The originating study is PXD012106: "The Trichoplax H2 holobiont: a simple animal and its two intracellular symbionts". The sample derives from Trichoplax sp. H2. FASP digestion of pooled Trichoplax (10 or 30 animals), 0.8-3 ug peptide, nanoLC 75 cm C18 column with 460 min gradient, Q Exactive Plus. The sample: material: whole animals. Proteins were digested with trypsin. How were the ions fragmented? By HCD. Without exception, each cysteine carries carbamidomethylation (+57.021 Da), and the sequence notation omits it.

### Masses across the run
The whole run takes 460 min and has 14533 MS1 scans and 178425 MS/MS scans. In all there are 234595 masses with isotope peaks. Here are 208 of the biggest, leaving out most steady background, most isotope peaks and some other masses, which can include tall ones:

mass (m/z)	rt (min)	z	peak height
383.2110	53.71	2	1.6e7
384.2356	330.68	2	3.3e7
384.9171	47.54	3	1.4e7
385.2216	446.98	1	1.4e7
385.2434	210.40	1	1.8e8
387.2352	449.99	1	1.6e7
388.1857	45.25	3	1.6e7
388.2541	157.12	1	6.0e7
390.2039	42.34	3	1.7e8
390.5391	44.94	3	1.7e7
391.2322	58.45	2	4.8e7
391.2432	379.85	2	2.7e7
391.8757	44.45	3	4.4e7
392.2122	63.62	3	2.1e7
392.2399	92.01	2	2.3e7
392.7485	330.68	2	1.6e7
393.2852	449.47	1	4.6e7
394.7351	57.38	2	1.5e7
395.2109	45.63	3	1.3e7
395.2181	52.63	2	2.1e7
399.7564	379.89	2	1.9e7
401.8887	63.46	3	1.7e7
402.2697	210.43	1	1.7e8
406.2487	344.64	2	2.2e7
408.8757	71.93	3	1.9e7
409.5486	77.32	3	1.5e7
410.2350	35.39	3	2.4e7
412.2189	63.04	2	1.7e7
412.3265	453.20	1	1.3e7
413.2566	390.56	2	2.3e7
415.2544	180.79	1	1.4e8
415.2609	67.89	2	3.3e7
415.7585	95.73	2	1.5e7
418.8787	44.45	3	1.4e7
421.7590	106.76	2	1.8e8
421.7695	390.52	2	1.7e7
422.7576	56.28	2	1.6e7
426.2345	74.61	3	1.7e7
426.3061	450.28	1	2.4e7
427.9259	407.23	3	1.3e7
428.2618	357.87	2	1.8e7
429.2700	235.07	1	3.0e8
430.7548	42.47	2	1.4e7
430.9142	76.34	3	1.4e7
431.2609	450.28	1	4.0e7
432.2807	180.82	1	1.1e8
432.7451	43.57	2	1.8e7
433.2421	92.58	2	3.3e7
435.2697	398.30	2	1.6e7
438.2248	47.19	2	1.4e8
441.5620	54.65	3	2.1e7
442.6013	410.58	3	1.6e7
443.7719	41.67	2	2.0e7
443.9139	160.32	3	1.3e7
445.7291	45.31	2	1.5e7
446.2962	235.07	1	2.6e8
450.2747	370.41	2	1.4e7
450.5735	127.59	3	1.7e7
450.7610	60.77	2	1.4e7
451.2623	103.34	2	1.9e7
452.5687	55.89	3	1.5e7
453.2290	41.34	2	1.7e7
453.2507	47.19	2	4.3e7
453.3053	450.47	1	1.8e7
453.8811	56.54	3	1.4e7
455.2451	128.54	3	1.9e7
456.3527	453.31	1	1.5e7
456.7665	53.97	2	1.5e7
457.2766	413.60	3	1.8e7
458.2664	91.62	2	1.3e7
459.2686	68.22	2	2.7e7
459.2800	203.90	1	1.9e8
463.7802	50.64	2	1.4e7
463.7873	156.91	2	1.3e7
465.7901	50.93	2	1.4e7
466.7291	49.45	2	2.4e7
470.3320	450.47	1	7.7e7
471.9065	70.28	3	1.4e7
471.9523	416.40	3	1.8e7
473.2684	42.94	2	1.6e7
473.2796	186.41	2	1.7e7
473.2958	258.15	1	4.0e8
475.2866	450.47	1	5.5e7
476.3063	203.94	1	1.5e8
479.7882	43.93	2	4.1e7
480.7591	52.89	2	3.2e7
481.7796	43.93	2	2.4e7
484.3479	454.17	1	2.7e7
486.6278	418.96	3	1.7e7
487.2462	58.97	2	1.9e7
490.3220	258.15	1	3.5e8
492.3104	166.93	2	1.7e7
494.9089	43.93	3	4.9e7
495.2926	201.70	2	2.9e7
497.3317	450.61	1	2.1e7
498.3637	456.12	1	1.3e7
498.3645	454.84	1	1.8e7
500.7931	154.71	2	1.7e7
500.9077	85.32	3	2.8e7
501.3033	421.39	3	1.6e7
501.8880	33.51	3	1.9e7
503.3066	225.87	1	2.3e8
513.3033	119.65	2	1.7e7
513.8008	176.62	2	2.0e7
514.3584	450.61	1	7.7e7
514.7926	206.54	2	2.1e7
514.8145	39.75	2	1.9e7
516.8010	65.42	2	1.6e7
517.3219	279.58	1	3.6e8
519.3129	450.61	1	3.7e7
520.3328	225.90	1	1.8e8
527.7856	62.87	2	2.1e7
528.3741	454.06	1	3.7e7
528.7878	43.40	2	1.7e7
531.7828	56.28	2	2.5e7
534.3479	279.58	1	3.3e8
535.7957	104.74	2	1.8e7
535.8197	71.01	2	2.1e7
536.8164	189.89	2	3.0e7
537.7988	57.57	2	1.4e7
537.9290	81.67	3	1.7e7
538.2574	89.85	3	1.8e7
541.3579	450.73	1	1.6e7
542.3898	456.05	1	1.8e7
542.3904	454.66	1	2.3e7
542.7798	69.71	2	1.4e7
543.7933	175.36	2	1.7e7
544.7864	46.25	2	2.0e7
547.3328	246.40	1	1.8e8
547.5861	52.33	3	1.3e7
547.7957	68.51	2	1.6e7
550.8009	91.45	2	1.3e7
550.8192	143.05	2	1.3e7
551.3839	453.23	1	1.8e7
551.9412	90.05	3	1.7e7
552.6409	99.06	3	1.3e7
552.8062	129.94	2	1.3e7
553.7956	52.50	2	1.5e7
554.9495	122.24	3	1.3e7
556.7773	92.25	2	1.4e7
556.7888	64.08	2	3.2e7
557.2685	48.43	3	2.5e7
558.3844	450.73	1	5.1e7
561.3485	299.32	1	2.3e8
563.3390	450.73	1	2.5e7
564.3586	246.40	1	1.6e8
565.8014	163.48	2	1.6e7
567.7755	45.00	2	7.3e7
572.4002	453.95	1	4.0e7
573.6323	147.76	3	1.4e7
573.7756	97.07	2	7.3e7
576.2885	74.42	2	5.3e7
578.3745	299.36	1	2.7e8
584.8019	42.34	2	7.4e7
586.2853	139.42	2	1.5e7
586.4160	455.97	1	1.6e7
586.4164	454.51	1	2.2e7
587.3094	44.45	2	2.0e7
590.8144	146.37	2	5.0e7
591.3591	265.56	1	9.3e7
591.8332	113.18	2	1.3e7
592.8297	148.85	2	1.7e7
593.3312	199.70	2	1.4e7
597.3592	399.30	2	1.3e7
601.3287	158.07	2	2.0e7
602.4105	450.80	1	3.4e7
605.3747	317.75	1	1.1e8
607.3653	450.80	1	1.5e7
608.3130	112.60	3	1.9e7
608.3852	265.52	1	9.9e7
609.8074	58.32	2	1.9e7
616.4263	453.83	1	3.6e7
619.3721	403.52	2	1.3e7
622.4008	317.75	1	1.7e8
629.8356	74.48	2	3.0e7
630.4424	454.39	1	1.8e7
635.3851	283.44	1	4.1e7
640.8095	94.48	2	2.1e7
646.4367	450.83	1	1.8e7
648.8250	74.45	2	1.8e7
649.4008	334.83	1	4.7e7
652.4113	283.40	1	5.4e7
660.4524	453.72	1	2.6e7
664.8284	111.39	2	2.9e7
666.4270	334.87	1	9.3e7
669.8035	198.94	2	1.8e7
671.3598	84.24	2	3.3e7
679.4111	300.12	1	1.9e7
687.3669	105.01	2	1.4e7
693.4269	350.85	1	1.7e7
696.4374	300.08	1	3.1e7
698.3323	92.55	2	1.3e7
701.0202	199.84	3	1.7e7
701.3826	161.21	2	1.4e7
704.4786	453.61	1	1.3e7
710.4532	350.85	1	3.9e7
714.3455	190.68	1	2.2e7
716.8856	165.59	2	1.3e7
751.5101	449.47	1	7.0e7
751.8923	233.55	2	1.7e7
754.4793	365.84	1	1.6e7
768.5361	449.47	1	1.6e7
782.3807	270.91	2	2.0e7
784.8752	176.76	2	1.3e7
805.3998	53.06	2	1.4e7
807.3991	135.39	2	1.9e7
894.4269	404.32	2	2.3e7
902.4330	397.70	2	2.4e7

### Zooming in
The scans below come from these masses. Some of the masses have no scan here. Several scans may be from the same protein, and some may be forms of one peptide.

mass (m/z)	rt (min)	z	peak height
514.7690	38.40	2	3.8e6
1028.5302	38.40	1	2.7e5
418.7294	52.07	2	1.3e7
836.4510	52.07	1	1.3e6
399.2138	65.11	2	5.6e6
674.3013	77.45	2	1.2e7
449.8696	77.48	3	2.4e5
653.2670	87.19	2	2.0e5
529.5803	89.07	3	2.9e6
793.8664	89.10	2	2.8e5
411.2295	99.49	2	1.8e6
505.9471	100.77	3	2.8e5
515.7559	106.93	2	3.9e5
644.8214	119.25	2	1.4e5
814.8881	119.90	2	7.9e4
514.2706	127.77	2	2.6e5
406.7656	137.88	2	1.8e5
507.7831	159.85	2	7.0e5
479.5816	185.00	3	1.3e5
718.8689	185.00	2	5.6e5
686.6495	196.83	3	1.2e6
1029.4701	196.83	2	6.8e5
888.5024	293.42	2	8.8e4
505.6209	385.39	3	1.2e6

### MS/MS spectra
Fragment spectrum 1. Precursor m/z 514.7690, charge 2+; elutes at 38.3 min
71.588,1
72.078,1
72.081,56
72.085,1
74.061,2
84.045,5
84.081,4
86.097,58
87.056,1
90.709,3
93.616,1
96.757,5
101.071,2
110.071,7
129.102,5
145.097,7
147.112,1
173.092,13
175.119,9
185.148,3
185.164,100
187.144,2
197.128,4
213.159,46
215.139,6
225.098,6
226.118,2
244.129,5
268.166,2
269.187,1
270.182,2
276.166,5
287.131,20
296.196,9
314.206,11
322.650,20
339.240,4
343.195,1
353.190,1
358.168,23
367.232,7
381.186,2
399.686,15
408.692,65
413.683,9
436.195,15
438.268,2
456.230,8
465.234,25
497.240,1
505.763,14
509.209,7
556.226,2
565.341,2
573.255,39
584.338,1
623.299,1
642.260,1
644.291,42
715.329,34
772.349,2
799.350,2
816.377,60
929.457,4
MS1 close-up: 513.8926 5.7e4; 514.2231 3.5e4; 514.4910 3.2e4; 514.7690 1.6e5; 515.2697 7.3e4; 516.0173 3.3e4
Leading candidate: VLTAAHCTR (99%)
Source protein: Peptidase S1 domain-containing protein (TRIADDRAFT_63128, B3S5K1, Trichoplax adhaerens)
Fragment annotation:
a2	185.164
y7²⁺	408.692
y7	816.377
imm L/I	86.097
imm V	72.081
b2	213.159
y5	644.291
y4	573.255
y6	715.329
y8²⁺	465.234
y6²⁺	358.168
y5²⁺	322.650
y4²⁺	287.131
y7-H2O²⁺	399.686
y3	436.195
precursor-H2O²⁺	505.763
int. TA	173.092
b3	314.206
y1	175.119
b3-H2O	296.196
y8-H2O²⁺	456.230
int. TA-CO	145.097
b4-H2O	367.232
imm H	110.071
int. LT	215.139
y2	276.166
int. TAA	244.129
y8	929.457
int. LT-H2O	197.128
y7-NH3	799.350
int. LT-CO	187.144
imm T	74.061
b5-H2O	438.268
int. TAA-H2O	226.118
y4-NH3	556.226
int. TAAH	381.186

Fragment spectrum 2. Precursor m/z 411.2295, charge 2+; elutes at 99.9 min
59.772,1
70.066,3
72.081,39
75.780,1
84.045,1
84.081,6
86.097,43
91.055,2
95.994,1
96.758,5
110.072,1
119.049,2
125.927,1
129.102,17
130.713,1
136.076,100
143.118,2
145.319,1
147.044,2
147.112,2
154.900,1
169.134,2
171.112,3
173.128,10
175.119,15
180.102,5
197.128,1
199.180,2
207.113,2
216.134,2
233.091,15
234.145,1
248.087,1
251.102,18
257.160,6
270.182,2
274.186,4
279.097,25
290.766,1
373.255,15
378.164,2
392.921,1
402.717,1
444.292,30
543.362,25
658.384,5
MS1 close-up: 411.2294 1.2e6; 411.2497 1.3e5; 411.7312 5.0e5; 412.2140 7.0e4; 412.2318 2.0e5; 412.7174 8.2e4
Leading candidate: YDVAVVR (99%)
Source protein: Peptidase S1 domain-containing protein (TRIADDRAFT_63128, B3S5K1, Trichoplax adhaerens)
Fragment annotation:
imm Y	136.076
imm V	72.081
y4	444.292
y5	543.362
b2	279.097
a2	251.102
y1	175.119
y3	373.255
y2-NH3	257.160
y6	658.384
y2	274.186
int. VA	171.112
int. VA-CO	143.118
int. VAV	270.182
b3	378.164
precursor-NH3²⁺	402.717

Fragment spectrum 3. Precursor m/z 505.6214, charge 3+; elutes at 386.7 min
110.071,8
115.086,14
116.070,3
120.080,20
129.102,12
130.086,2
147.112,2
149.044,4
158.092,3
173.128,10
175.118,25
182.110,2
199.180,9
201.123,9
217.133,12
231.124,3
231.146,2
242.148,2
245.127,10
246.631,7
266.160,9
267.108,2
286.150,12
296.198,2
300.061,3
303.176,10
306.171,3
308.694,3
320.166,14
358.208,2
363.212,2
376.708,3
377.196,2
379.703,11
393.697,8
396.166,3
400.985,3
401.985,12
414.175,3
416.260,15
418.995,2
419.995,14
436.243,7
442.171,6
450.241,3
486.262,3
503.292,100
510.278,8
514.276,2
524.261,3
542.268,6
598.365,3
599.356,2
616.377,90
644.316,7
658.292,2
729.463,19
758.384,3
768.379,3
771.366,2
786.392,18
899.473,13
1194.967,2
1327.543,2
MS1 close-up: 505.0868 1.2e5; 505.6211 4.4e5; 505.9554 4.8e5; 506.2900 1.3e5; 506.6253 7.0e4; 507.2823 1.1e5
Leading candidate: KHEFPFIISLQR (99%)
Source protein: Peptidase S1 domain-containing protein (TRIADDRAFT_63128, B3S5K1, Trichoplax adhaerens)
Fragment annotation:
y4	503.292
y5	616.377
y1	175.118
imm F	120.080
y6	729.463
b6	786.392
y3	416.260
b5²⁺	320.166
b7	899.473
int. FP-CO	217.133
y2-NH3	286.150
y2	303.176
int. FP	245.127
int. IS-CO	173.128
int. IS	201.123
b2	266.160
b6²⁺	393.697
imm H	110.071
b4	542.268
b4-H2O	524.261
int. HEF	414.175
y4-NH3	486.262
b6-H2O	768.379
int. HEF-H2O	396.166
y5-H2O	598.365
y5²⁺	308.694
b7²⁺	450.241
y1-NH3	158.092
int. LQ	242.148
int. PFI	358.208
int. HE	267.108
y5-NH3	599.356
a4	514.276
b3-H2O	377.196

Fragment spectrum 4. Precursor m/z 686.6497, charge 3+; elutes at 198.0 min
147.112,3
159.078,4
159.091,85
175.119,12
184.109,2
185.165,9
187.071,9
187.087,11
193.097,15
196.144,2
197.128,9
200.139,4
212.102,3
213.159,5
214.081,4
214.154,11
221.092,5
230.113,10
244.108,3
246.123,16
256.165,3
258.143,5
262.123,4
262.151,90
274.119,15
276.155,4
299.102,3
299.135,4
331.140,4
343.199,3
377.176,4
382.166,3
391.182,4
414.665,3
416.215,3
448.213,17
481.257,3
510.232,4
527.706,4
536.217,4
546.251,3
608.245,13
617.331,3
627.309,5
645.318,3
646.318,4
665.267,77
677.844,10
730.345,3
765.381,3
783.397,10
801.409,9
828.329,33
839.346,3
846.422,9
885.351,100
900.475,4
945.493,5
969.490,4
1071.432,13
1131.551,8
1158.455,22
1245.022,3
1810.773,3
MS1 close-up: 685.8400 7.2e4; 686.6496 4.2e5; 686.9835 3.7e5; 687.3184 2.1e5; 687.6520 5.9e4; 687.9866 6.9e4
Leading candidate: AGTSTQVGVVSWGYGCADSR (99%)
Source protein: Peptidase S1 domain-containing protein (TRIADDRAFT_63128, B3S5K1, Trichoplax adhaerens)
Fragment annotation:
y8	885.351
y2	262.151
imm W	159.091
y6	665.267
y7	828.329
y10	1158.455
y4	448.213
int. SW-CO	246.123
int. GY-CO	193.097
int. SW	274.119
y5	608.245
y9	1071.432
y1	175.119
b3	230.113
b9-H2O	783.397
int. AD	187.071
b9	801.409
int. GY	221.092
b7-H2O	627.309
int. SWG	331.140
y3	377.176
b11-H2O	969.490
int. GT	159.078
y9-NH3²⁺	527.706
b4-H2O	299.135
b10	900.475
y9²⁺	536.217
int. STQV	416.215
int. WG	244.108
b7	645.318
b3-H2O	212.102
y7²⁺	414.665
int. GVVS	343.199
int. VGV	256.165
b6	546.251

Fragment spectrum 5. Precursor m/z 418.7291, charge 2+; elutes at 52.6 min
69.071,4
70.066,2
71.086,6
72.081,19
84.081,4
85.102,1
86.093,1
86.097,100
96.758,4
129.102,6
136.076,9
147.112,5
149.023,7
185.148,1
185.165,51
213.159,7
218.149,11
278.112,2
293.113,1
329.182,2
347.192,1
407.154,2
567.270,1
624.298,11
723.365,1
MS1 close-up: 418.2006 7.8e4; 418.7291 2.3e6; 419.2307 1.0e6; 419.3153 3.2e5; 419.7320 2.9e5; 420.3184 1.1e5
Leading candidate: IVGGYEAK (99%)
Source protein: Peptidase S1 domain-containing protein (TRIADDRAFT_63128, B3S5K1, Trichoplax adhaerens)
Fragment annotation:
imm L/I	86.097
a2	185.165
imm V	72.081
y2	218.149
y6	624.298
imm Y	136.076
b2	213.159
y1-H2O	129.102
y1	147.112
imm K-NH3	84.081
y3-H2O	329.182
int. GGY	278.112
int. GGYE	407.154
y3	347.192
int. YE	293.113
y7	723.365
y5	567.270

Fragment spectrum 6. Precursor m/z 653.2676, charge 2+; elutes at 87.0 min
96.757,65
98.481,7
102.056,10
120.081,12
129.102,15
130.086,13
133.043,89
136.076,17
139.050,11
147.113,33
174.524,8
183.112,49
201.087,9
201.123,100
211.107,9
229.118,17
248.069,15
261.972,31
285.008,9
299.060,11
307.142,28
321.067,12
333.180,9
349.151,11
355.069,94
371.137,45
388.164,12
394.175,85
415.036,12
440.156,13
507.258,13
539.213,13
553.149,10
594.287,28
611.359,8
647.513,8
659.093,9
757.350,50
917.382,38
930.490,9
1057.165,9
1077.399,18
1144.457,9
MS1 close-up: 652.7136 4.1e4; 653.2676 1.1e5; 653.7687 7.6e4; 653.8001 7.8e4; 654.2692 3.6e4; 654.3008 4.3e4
Leading candidate: EVCCYSISCK (99%)
Source protein: Uncharacterized protein (TRIADDRAFT_19675, B3RIA8, Trichoplax adhaerens)
Fragment annotation:
a2	201.123
imm C(cam)	133.043
y3	394.175
y6	757.350
b3-H2O	371.137
y7	917.382
y1	147.113
y5	594.287
y2	307.142
y8	1077.399
b2	229.118
imm Y	136.076
y1-H2O	129.102
int. SC	248.069
y1-NH3	130.086
y8²⁺	539.213
y4	507.258
int. CC	321.067
a1	102.056
b2-H2O	211.107

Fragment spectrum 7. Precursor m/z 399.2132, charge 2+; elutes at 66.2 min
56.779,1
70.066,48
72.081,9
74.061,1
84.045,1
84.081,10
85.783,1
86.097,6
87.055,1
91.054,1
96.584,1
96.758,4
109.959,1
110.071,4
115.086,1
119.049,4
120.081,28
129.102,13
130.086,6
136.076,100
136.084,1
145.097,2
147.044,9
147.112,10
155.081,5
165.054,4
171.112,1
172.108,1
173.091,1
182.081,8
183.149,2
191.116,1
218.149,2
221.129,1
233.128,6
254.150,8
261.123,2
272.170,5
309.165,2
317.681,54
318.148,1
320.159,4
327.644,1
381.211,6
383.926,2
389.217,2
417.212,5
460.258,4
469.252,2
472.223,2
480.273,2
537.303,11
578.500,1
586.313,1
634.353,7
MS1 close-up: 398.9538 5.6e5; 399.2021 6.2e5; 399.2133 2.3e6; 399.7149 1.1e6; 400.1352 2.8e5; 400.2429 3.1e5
Leading candidate: YPGVYAK (99%)
Source protein: Peptidase S1 domain-containing protein (TRIADDRAFT_63128, B3S5K1, Trichoplax adhaerens)
Fragment annotation:
imm Y	136.076
y6²⁺	317.681
imm P	70.066
y1-H2O	129.102
y5	537.303
imm K-NH3	84.081
y1	147.112
imm V	72.081
int. PGV	254.150
y6	634.353
y1-NH3	130.086
y3	381.211
a2	233.128
int. PG	155.081
b4	417.212
int. GVY	320.159
y6-NH3²⁺	309.165
a4	389.217
y2	218.149
b2	261.123
b3	318.148

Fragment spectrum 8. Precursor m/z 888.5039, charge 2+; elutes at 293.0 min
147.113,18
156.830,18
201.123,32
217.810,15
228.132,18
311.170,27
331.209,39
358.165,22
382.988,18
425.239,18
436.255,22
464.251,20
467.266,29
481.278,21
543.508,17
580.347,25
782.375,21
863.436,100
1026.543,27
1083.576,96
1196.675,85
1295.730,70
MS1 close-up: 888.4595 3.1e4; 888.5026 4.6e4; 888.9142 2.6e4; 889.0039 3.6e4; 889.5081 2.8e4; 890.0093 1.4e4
Leading candidate: IGPNVVIGPDVVIGDGVR (90%)
Source protein: mannose-1-phosphate guanylyltransferase (TRIADDRAFT_33563, B3SCS7, Trichoplax adhaerens)
Fragment annotation:
y11	1083.576
y12	1196.675
y13	1295.730
y3	331.209
y10	1026.543
int. PNV	311.170
b6	580.347
b5	481.278
b5-NH3	464.251

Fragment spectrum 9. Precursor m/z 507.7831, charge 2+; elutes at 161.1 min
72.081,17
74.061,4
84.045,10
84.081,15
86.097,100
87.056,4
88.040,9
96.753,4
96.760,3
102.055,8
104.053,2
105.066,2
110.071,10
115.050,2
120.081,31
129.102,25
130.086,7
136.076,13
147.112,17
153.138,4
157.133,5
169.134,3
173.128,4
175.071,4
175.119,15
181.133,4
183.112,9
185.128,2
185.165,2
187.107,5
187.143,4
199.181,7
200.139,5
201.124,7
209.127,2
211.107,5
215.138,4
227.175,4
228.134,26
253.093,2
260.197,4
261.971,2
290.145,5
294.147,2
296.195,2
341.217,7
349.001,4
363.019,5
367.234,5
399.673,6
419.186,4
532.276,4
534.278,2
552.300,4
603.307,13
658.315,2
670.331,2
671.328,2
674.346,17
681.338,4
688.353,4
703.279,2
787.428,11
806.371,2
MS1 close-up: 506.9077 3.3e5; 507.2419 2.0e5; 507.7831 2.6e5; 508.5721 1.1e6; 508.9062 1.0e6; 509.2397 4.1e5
Leading candidate: LNLAAIEDR (99%)
Source protein: Uncharacterized protein (TRIADDRAFT_19675, B3RIA8, Trichoplax adhaerens)
Fragment annotation:
imm L/I	86.097
b2	228.134
y6	674.346
y1	175.119
y5	603.307
y7	787.428
imm E-H2O	84.045
imm D	88.040
imm E	102.055
b3	341.217
b2-NH3	211.107
a2	200.139
y2	290.145
int. LA-CO	157.133
y3	419.186
y4	532.276
imm N	87.056
int. LA	185.128

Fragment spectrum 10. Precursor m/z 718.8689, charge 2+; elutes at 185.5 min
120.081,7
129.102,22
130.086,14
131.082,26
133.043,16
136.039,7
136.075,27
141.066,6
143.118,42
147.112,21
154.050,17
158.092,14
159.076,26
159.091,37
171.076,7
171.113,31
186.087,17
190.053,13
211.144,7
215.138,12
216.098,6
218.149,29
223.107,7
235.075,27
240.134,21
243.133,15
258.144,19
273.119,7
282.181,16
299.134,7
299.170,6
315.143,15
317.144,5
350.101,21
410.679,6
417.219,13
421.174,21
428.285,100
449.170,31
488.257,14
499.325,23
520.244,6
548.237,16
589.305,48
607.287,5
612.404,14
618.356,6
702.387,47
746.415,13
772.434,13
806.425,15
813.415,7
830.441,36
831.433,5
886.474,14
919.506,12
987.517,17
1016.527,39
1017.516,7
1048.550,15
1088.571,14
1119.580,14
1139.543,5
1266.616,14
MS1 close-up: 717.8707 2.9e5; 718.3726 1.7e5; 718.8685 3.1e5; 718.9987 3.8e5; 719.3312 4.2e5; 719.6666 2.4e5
Leading candidate: AVSYWQITANAGR (99%)
Source protein: Peptidase S1 domain-containing protein (TRIADDRAFT_63128, B3S5K1, Trichoplax adhaerens)
Fragment annotation:
y6	589.305
y7	702.387
a2	143.118
y9	1016.527
imm W	159.091
y8	830.441
b2	171.113
imm Y	136.075
b3-H2O	240.134
b3	258.144
y1-NH3	158.092
y11	1266.616
y5	488.257
y4	417.219
y8-NH3	813.415
b5	607.287
Likely interfering peptide: SM(ox)DVVSNASCTTNCLAPLAK (3+), giving y1 147.112, y2 218.149, b2 235.075, b3 350.101, y4 428.285, b4 449.170, y5 499.325, b5 548.237, y6 612.404, y7 772.434, y8 886.474, y10 1088.571

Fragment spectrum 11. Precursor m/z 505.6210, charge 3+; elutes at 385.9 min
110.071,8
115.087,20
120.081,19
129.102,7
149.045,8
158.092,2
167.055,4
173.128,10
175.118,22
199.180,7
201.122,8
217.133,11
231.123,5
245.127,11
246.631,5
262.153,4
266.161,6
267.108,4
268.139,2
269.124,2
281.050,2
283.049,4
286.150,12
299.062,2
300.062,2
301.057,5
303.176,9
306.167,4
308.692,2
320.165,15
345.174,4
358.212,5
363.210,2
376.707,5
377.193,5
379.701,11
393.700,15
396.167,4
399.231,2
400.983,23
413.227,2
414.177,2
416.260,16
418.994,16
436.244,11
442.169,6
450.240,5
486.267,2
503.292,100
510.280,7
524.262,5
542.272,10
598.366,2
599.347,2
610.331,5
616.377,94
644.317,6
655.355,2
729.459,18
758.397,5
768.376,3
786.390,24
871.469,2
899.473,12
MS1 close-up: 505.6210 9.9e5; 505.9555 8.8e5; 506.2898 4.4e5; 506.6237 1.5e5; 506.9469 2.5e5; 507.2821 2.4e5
Same precursor as scan 3. Shared peaks include that scan's b7²⁺, y1, y2, y3, y4, y5, y5²⁺ and y6.
Leading candidate: KHEFPFIISLQR (99%)
Source protein: Peptidase S1 domain-containing protein (TRIADDRAFT_63128, B3S5K1, Trichoplax adhaerens)
Fragment annotation:
y4	503.292
y5	616.377
b6	786.390
y1	175.118
imm F	120.081
y6	729.459
y3	416.260
b6²⁺	393.700
b5²⁺	320.165
b7	899.473
y2-NH3	286.150
int. FP	245.127
int. FP-CO	217.133
b4	542.272
int. IS-CO	173.128
y2	303.176
int. IS	201.122
imm H	110.071
b2	266.161
b7²⁺	450.240
int. PFI	358.212
b4-H2O	524.262
b3-H2O	377.193
a6	758.397
int. HEF-H2O	396.167
int. HE	267.108
b6-H2O	768.376
y5-NH3	599.347
int. HEF	414.177
y5-H2O	598.366
y5²⁺	308.692
y3-NH3	399.231
y4-NH3	486.267
y1-NH3	158.092

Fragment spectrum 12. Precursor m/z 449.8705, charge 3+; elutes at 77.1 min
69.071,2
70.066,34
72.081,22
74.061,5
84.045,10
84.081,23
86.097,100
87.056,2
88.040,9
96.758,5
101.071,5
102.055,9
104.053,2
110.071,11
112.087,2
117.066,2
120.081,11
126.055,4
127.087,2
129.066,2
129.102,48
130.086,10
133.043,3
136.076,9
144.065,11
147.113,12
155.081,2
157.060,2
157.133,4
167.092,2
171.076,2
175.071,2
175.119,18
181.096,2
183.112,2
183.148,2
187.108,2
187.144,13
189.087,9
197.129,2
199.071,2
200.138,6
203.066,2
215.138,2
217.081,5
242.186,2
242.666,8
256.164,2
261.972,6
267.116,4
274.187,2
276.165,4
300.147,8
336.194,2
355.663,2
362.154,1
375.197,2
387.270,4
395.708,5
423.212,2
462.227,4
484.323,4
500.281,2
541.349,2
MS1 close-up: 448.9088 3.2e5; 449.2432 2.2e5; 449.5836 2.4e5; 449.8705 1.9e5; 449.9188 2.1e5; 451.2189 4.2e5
Leading candidate: DSCQGDSGGPLVR (99%)
Source protein: Peptidase S1 domain-containing protein (TRIADDRAFT_63128, B3S5K1, Trichoplax adhaerens)
Fragment annotation:
imm L/I	86.097
imm P	70.066
imm V	72.081
y1	175.119
imm Q-NH3	84.045
a1	88.040
y4²⁺	242.666
imm Q	101.071
y3	387.270
y4	484.323
imm C(cam)	133.043
a2	175.071
b2	203.066
y2	274.187
y5	541.349
int. GP-CO	127.087
int. GP	155.081
imm R-NH3	112.087

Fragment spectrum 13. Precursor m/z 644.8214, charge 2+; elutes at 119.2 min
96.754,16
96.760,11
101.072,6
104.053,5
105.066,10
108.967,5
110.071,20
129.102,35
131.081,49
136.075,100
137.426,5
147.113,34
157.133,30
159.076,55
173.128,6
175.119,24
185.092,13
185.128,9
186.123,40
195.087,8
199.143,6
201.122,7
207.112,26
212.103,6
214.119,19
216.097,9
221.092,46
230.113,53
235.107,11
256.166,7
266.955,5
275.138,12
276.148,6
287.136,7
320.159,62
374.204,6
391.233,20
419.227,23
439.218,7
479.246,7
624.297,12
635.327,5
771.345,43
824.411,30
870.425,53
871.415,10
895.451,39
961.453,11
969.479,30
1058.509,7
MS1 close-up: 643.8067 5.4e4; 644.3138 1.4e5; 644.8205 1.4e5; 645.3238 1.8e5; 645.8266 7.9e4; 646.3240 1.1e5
Leading candidate: YGVVVYESSTGK (90%)
Source protein: mannose-1-phosphate guanylyltransferase (TRIADDRAFT_33563, B3SCS7, Trichoplax adhaerens)
Fragment annotation:
imm Y	136.075
b3	320.159
y8	870.425
b2	221.092
y7	771.345
y2-H2O	186.123
y1-H2O	129.102
y1	147.113
y9	969.479
b4	419.227
a4	391.233
y5	479.246
int. GVV	256.166
y4-H2O	374.204

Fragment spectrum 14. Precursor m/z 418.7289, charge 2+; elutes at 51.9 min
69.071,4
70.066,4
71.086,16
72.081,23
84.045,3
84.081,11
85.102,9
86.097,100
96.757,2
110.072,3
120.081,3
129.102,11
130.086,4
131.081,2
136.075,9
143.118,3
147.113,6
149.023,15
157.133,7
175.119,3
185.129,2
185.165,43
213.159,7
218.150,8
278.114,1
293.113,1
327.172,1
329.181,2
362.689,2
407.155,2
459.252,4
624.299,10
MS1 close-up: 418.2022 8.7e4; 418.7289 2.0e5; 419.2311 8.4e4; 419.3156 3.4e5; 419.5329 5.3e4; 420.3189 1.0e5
Same precursor as scan 5. Recurring here: that scan's b2, y1, y2 and y6.
Leading candidate: IVGGYEAK (90%)
Source protein: Peptidase S1 domain-containing protein (TRIADDRAFT_63128, B3S5K1, Trichoplax adhaerens)
Fragment annotation:
imm L/I	86.097
a2	185.165
imm V	72.081
y1-H2O	129.102
imm K-NH3	84.081
y6	624.299
imm Y	136.075
y2	218.150
b2	213.159
y1	147.113
y1-NH3	130.086
imm E-H2O	84.045
y3-H2O	329.181
int. GGYE	407.155
int. YE	293.113
int. GGY	278.114

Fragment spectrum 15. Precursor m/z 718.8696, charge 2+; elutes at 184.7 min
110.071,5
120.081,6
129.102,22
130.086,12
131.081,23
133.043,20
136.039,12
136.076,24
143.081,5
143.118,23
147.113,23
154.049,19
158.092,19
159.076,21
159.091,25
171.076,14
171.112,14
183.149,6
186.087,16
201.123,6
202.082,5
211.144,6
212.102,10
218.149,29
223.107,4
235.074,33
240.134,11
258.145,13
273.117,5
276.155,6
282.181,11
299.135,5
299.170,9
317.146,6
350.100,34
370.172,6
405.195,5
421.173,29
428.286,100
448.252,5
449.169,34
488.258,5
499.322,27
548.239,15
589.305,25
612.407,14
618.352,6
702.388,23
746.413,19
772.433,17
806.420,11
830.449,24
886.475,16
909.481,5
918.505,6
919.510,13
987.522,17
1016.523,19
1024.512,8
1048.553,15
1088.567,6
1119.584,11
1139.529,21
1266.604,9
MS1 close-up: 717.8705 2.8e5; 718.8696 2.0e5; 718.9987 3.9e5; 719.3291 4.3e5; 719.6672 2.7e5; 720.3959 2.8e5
The same precursor as scan 10. Shared peaks include scan 10's b2, b3, y5, y6, y7, y8, y9 and y11.
Leading candidate: AVSYWQITANAGR (99%)
Source protein: Peptidase S1 domain-containing protein (TRIADDRAFT_63128, B3S5K1, Trichoplax adhaerens)
Fragment annotation:
imm W	159.091
y6	589.305
y8	830.449
imm Y	136.076
y7	702.388
a2	143.118
y1-NH3	158.092
y9	1016.523
b2	171.112
b3	258.145
b3-H2O	240.134
y11	1266.604
y5	488.258
Likely interfering peptide: SM(ox)DVVSNASCTTNCLAPLAK (3+), giving y1 147.113, y2 218.149, b2 235.074, b3 350.100, y4 428.286, b4 449.169, y5 499.322, b5 548.239, y6 612.407, y7 772.433, y8 886.475, y9 987.522, y10 1088.567

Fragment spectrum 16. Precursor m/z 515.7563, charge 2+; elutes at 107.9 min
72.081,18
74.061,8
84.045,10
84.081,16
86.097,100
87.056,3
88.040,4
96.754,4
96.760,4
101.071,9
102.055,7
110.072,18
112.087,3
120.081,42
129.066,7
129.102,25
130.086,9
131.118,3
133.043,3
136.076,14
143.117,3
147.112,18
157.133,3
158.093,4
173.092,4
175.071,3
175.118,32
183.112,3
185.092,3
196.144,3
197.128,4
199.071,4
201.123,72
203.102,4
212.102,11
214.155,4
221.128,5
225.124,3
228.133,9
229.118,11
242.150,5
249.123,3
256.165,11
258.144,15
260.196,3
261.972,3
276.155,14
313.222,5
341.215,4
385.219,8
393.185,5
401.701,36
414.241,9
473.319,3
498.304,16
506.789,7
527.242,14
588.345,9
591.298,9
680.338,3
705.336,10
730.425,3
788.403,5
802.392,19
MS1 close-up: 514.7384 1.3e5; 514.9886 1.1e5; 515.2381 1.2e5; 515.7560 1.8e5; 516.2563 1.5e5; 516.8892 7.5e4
Leading candidate: DLPNSLDEK (99%)
Source protein: Uncharacterized protein (TRIADDRAFT_19675, B3RIA8, Trichoplax adhaerens)
Fragment annotation:
imm L/I	86.097
a2	201.123
y7²⁺	401.701
y1-H2O	129.102
y7	802.392
y1	147.112
imm K-NH3	84.081
y2-H2O	258.144
y2	276.155
b5	527.242
int. PN	212.102
b2	229.118
imm E-H2O	84.045
y6	705.336
y5	591.298
y1-NH3	130.086
imm E	102.055
y7-NH3²⁺	393.185
a1	88.040
imm N	87.056

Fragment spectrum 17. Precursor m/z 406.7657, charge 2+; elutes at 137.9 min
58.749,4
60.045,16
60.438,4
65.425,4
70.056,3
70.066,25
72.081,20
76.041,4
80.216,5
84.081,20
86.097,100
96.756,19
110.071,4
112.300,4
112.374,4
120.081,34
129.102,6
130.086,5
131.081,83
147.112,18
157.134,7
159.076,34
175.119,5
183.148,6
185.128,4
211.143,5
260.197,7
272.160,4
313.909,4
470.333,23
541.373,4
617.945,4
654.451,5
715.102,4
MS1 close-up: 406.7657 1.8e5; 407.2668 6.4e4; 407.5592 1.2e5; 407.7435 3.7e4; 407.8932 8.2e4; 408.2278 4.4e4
Leading candidate: SALAPIIK (99%)
Source protein: Intraflagellar transport protein 81 homolog (TRIADDRAFT_19806, B3RM19, Trichoplax adhaerens)
Fragment annotation:
imm L/I	86.097
a2	131.081
b2	159.076
imm P	70.066
y4	470.333
imm K-NH3	84.081
y1	147.112
a1	60.045
int. AL-CO	157.134
y2	260.197
int. PI-CO	183.148
y1-H2O	129.102
int. PI	211.143
y1-NH3	130.086
y6	654.451
y5	541.373
int. AL	185.128
b3	272.160

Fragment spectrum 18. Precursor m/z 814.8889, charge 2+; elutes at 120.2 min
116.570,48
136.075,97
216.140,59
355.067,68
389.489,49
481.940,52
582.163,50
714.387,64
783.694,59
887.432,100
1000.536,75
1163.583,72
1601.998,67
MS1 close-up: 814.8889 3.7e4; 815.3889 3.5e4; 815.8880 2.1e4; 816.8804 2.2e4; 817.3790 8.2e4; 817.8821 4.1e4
Leading candidate: YSSQYLDQNNQLR (80%)
Source protein: Intraflagellar transport protein 81 homolog (TRIADDRAFT_19806, B3RM19, Trichoplax adhaerens), if the peptide is right
Fragment annotation:
y7	887.432
imm Y	136.075
y8	1000.536
y9	1163.583

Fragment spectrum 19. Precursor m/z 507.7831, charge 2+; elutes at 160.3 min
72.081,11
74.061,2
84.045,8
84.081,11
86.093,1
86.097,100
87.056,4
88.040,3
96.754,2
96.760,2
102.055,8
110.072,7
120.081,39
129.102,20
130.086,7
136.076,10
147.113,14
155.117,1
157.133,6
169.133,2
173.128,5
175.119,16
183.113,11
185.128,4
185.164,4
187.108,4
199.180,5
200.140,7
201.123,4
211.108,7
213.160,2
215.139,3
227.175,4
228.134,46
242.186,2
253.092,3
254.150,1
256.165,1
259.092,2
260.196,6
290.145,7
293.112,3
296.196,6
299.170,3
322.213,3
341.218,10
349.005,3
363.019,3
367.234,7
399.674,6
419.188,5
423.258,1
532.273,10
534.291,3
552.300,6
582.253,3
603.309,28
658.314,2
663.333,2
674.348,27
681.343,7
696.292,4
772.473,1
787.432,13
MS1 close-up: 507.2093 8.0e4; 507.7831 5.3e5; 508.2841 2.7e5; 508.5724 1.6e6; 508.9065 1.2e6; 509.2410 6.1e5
The same precursor as scan 9. Recurring here: scan 9's b3, y1, y2, y3, y4, y5, y6 and y7.
Leading candidate: LNLAAIEDR (99%)
Source protein: Uncharacterized protein (TRIADDRAFT_19675, B3RIA8, Trichoplax adhaerens)
Fragment annotation:
imm L/I	86.097
b2	228.134
y5	603.309
y6	674.348
y1	175.119
y7	787.432
b3	341.218
y4	532.273
imm E	102.055
imm E-H2O	84.045
y2	290.145
b2-NH3	211.108
a2	200.140
int. LA-CO	157.133
y3	419.188
int. LA	185.128
imm N	87.056
imm D	88.040
int. NLA	299.170
int. LAA	256.165
Likely interfering peptide: LDHSENFEEYLK (3+), giving y1 147.113, y2 260.196, y3 423.258, y4 552.300, b5 582.253, y5 681.343, b6 696.292

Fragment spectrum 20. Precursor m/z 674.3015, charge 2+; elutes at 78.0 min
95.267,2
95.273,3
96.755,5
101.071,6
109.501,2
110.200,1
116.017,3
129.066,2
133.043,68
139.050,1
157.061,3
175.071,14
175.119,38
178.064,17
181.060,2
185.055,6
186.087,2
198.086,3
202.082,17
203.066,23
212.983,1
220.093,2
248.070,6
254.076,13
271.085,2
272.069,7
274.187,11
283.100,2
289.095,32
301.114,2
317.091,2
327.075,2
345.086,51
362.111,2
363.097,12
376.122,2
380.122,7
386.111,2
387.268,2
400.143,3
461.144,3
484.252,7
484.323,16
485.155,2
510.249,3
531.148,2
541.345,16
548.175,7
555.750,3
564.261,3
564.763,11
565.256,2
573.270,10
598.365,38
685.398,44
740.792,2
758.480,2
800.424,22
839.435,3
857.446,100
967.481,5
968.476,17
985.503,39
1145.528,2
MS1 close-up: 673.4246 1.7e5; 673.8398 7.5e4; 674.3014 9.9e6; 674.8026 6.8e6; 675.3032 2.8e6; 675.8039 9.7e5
The same neutral mass as scan 12, in a different charge state. Shared peaks include that scan's b2, y1, y2, y3, y4 and y5.
Leading candidate: DSCQGDSGGPLVR (99%)
Source protein: Peptidase S1 domain-containing protein (TRIADDRAFT_63128, B3S5K1, Trichoplax adhaerens)
Fragment annotation:
y9	857.446
imm C(cam)	133.043
b3-H2O	345.086
y7	685.398
y10	985.503
y1	175.119
y6	598.365
int. CQ	289.095
b2	203.066
y8	800.424
y10-NH3	968.476
int. SGG	202.082
y5	541.345
y4	484.323
a2	175.071
b3	363.097
y2	274.187
y11-NH3²⁺	564.763
y11²⁺	573.270
b5	548.175
y10-H2O²⁺	484.252
int. SC	248.070
b2-H2O	185.055
imm Q	101.071
y9-H2O	839.435
y11-H2O²⁺	564.261
int. CQGD	461.144
y11	1145.528
int. QGD	301.114
b5-NH3	531.148
int. QG	186.087
y3	387.268

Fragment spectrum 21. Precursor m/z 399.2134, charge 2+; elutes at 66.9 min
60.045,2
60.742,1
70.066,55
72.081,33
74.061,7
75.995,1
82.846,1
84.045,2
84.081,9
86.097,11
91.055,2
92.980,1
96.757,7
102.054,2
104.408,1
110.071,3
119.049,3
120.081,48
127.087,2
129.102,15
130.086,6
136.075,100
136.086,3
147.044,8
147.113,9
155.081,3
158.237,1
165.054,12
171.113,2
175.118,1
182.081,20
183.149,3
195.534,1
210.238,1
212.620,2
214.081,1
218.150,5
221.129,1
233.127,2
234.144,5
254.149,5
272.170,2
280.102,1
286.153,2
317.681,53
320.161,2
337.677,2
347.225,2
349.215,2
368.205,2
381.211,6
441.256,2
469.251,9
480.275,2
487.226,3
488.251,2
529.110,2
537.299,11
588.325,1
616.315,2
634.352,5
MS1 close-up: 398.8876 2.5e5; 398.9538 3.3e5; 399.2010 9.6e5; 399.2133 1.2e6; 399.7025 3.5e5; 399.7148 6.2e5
Same precursor as scan 7. The peaks in common include scan 7's y1, y2, y3, y5, y6 and y6²⁺.
Leading candidate: YPGVYAK (99%)
Source protein: Peptidase S1 domain-containing protein (TRIADDRAFT_63128, B3S5K1, Trichoplax adhaerens)
Fragment annotation:
imm Y	136.075
imm P	70.066
y6²⁺	317.681
imm V	72.081
y1-H2O	129.102
y5	537.299
y1	147.113
imm K-NH3	84.081
y3	381.211
y1-NH3	130.086
y6	634.352
y2	218.150
int. PGV	254.149
int. PG	155.081
a2	233.127
y4	480.275
int. GVY	320.161
int. PGVYA	488.251
int. PG-CO	127.087

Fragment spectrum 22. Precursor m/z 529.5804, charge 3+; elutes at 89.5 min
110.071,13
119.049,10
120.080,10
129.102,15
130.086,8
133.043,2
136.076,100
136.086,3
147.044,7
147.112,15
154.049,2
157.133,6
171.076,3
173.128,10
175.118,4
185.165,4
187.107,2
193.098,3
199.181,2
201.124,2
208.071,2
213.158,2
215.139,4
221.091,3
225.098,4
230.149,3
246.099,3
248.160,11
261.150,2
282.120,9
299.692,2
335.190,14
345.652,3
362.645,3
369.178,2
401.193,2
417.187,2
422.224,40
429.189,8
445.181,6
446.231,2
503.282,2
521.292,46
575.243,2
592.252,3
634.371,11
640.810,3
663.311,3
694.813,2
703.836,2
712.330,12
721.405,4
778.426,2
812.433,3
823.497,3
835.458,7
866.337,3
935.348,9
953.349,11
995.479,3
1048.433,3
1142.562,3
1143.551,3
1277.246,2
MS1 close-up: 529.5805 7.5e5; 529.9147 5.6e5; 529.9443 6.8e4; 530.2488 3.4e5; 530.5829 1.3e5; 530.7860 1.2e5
Leading candidate: YGSHFCGGSIVSSTK (99%)
Source protein: Peptidase S1 domain-containing protein (TRIADDRAFT_63128, B3S5K1, Trichoplax adhaerens)
Fragment annotation:
imm Y	136.076
y5	521.292
y4	422.224
y1	147.112
y1-H2O	129.102
y3	335.190
imm H	110.071
y14²⁺	712.330
b9	953.349
y6	634.371
y2	248.160
int. SI-CO	173.128
imm F	120.080
b9-H2O	935.348
int. GSH	282.120
int. GSHF	429.189
y1-NH3	130.086
y9	835.458
b4	445.181
int. SH	225.098
y7	721.405
int. IV-CO	185.165
a2	193.098
b8	866.337
y10	995.479
b2	221.091
b5	592.252
b10-H2O	1048.433
y11	1142.562
y2-H2O	230.149
y5²⁺	261.150
a4	417.187
y5-H2O	503.282
y8	778.426
int. IV	213.158
int. VS	187.107
imm C(cam)	133.043
int. SI	201.124

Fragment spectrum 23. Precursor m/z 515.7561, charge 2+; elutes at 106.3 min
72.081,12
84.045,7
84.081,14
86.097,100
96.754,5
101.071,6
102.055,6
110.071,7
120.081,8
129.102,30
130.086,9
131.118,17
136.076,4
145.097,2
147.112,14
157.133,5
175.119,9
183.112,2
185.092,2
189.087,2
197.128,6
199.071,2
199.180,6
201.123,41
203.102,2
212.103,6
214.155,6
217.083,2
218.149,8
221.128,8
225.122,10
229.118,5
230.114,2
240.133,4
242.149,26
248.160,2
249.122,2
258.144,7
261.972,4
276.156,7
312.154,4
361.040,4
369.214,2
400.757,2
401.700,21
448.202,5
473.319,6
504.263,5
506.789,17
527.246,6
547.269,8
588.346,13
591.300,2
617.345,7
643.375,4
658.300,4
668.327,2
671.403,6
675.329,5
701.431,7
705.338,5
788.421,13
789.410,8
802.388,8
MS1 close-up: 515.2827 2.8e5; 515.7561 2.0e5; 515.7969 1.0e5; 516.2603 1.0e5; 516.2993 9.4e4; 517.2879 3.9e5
Same precursor as scan 16, but 2 min earlier. Shared peaks include scan 16's b2, b5, y1, y2, y5, y6, y7 and y7²⁺.
Leading candidate: DLPNSLDEK (99%)
Source protein: Uncharacterized protein (TRIADDRAFT_19675, B3RIA8, Trichoplax adhaerens)
Fragment annotation:
imm L/I	86.097
a2	201.123
y1-H2O	129.102
y7²⁺	401.700
imm K-NH3	84.081
y1	147.112
y1-NH3	130.086
y7	802.388
y2	276.156
y2-H2O	258.144
imm E-H2O	84.045
b5	527.246
imm E	102.055
y4	504.263
y6	705.338
b2	229.118
y5	591.300

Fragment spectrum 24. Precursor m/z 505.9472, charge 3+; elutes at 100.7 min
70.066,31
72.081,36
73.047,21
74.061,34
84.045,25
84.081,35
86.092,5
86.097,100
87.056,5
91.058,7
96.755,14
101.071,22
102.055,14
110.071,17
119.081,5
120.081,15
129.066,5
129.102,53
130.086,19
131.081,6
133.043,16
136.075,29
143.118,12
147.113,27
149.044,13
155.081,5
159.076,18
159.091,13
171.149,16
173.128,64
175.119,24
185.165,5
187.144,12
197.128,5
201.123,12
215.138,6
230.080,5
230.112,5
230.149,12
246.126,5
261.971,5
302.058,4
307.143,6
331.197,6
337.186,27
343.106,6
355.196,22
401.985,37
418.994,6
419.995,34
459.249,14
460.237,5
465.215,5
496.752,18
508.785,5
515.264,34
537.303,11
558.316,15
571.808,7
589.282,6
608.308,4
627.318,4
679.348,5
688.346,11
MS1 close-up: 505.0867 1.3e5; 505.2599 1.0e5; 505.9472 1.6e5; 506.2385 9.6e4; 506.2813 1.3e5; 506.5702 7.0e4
Leading candidate: EGTIVVTKVEEPSK (99%)
Source protein: mannose-1-phosphate guanylyltransferase (TRIADDRAFT_33563, B3SCS7, Trichoplax adhaerens)
Fragment annotation:
imm L/I	86.097
y1-H2O	129.102
imm V	72.081
imm K-NH3	84.081
y1²⁺	74.061
imm P	70.066
y1	147.113
imm E-H2O	84.045
y1-NH3	130.086
a2	159.076
y10²⁺	558.316
a1	102.055
y8²⁺	459.249
y6	688.346
y5	589.282
y3	331.197
y9²⁺	508.785
y4	460.237

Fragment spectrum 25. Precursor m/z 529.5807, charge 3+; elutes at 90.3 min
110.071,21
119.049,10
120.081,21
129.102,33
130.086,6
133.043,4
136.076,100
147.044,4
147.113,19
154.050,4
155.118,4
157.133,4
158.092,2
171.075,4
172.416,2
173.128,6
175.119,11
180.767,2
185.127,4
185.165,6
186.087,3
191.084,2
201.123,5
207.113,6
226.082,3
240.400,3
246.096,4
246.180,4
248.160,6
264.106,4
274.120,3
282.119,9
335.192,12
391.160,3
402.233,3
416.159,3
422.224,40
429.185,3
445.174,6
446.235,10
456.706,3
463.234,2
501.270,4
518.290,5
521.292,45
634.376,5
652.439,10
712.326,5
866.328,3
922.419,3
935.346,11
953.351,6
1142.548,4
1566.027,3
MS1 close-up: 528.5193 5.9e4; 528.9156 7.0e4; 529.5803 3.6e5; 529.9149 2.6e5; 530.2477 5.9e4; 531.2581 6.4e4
The same precursor as scan 22. Recurring here: that scan's y1, y2, y3, y4, y5, y6, y11 and y14²⁺.
Leading candidate: YGSHFCGGSIVSSTK (99%)
Source protein: Peptidase S1 domain-containing protein (TRIADDRAFT_63128, B3S5K1, Trichoplax adhaerens)
Fragment annotation:
imm Y	136.076
y5	521.292
y4	422.224
y1-H2O	129.102
imm F	120.081
imm H	110.071
y1	147.113
y3	335.192
b9-H2O	935.346
int. GSH	282.119
y1-NH3	130.086
int. SI-CO	173.128
y2	248.160
b9	953.351
int. SI	201.123
y6	634.376
y14²⁺	712.326
y11	1142.548
imm C(cam)	133.043
b8	866.328
int. GSHF	429.185

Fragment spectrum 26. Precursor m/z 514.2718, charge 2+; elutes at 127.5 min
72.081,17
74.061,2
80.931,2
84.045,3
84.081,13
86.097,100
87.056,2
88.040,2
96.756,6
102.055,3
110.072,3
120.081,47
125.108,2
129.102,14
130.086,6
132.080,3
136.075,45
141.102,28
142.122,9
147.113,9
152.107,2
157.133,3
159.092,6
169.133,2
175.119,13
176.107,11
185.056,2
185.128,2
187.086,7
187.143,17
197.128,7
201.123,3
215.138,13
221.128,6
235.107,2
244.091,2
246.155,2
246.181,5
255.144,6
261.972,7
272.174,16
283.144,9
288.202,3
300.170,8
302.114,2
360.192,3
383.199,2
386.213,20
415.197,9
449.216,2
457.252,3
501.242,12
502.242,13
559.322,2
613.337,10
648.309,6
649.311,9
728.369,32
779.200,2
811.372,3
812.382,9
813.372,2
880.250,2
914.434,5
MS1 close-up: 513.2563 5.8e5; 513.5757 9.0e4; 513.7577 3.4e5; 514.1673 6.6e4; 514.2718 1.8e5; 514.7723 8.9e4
Leading candidate: LWDVGGQPR (99%)
Source protein: Uncharacterized protein (TRIADDRAFT_19675, B3RIA8, Trichoplax adhaerens)
Fragment annotation:
imm L/I	86.097
y7	728.369
imm V	72.081
y2	272.174
y1	175.119
y6	613.337
b3	415.197
b2	300.170
y2-NH3	255.144
imm W	159.092
imm Q-NH3	84.045
y4	457.252
imm D	88.040
y8-NH3²⁺	449.216
y3-NH3	383.199

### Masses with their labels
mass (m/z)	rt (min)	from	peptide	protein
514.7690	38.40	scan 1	VLTAAHCTR	Peptidase S1 domain-containing protein (B3S5K1)
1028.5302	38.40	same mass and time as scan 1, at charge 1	VLTAAHCTR	Peptidase S1 domain-containing protein (B3S5K1)
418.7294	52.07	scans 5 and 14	IVGGYEAK	Peptidase S1 domain-containing protein (B3S5K1)
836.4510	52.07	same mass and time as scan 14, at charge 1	IVGGYEAK	Peptidase S1 domain-containing protein (B3S5K1)
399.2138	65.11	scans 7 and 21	YPGVYAK	Peptidase S1 domain-containing protein (B3S5K1)
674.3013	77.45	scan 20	DSCQGDSGGPLVR	Peptidase S1 domain-containing protein (B3S5K1)
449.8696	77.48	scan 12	DSCQGDSGGPLVR	Peptidase S1 domain-containing protein (B3S5K1)
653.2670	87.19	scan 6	EVCCYSISCK	Uncharacterized protein (B3RIA8)
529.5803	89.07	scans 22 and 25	YGSHFCGGSIVSSTK	Peptidase S1 domain-containing protein (B3S5K1)
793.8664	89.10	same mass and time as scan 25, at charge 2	YGSHFCGGSIVSSTK	Peptidase S1 domain-containing protein (B3S5K1)
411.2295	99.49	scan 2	YDVAVVR	Peptidase S1 domain-containing protein (B3S5K1)
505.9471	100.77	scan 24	EGTIVVTKVEEPSK	mannose-1-phosphate guanylyltransferase (B3SCS7)
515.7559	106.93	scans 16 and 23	DLPNSLDEK	Uncharacterized protein (B3RIA8)
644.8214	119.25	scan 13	YGVVVYESSTGK	mannose-1-phosphate guanylyltransferase (B3SCS7)
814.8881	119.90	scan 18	YSSQYLDQNNQLR (uncertain)	Intraflagellar transport protein 81 homolog (B3RM19), if the peptide is right
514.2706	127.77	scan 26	LWDVGGQPR	Uncharacterized protein (B3RIA8)
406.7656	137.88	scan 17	SALAPIIK	Intraflagellar transport protein 81 homolog (B3RM19)
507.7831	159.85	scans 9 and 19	LNLAAIEDR	Uncharacterized protein (B3RIA8)
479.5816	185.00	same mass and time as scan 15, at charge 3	AVSYWQITANAGR	Peptidase S1 domain-containing protein (B3S5K1)
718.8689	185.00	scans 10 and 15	AVSYWQITANAGR	Peptidase S1 domain-containing protein (B3S5K1)
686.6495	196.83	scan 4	AGTSTQVGVVSWGYGCADSR	Peptidase S1 domain-containing protein (B3S5K1)
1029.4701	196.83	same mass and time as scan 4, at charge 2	AGTSTQVGVVSWGYGCADSR	Peptidase S1 domain-containing protein (B3S5K1)
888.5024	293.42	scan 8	IGPNVVIGPDVVIGDGVR	mannose-1-phosphate guanylyltransferase (B3SCS7)
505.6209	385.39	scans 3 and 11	KHEFPFIISLQR	Peptidase S1 domain-containing protein (B3S5K1)

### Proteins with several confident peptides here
- Scans 1, 2, 3, 4, 5, 7, 10, 11, 12, 14, 15, 20, 21, 22 and 25: 9 peptides of Peptidase S1 domain-containing protein (TRIADDRAFT_63128, B3S5K1, Trichoplax adhaerens). These scans cover residues 39-95, 126-132 and 212-251 of its 262 residues.
- Scans 6, 9, 16, 19, 23 and 26: 4 peptides of Uncharacterized protein (TRIADDRAFT_19675, B3RIA8, Trichoplax adhaerens). These scans cover residues 69-77, 133-141 and 147-165 of its 183 residues.
- Scans 8, 13 and 24: 3 peptides of mannose-1-phosphate guanylyltransferase (TRIADDRAFT_33563, B3SCS7, Trichoplax adhaerens). These scans cover residues 130-155 and 268-285 of its 360 residues.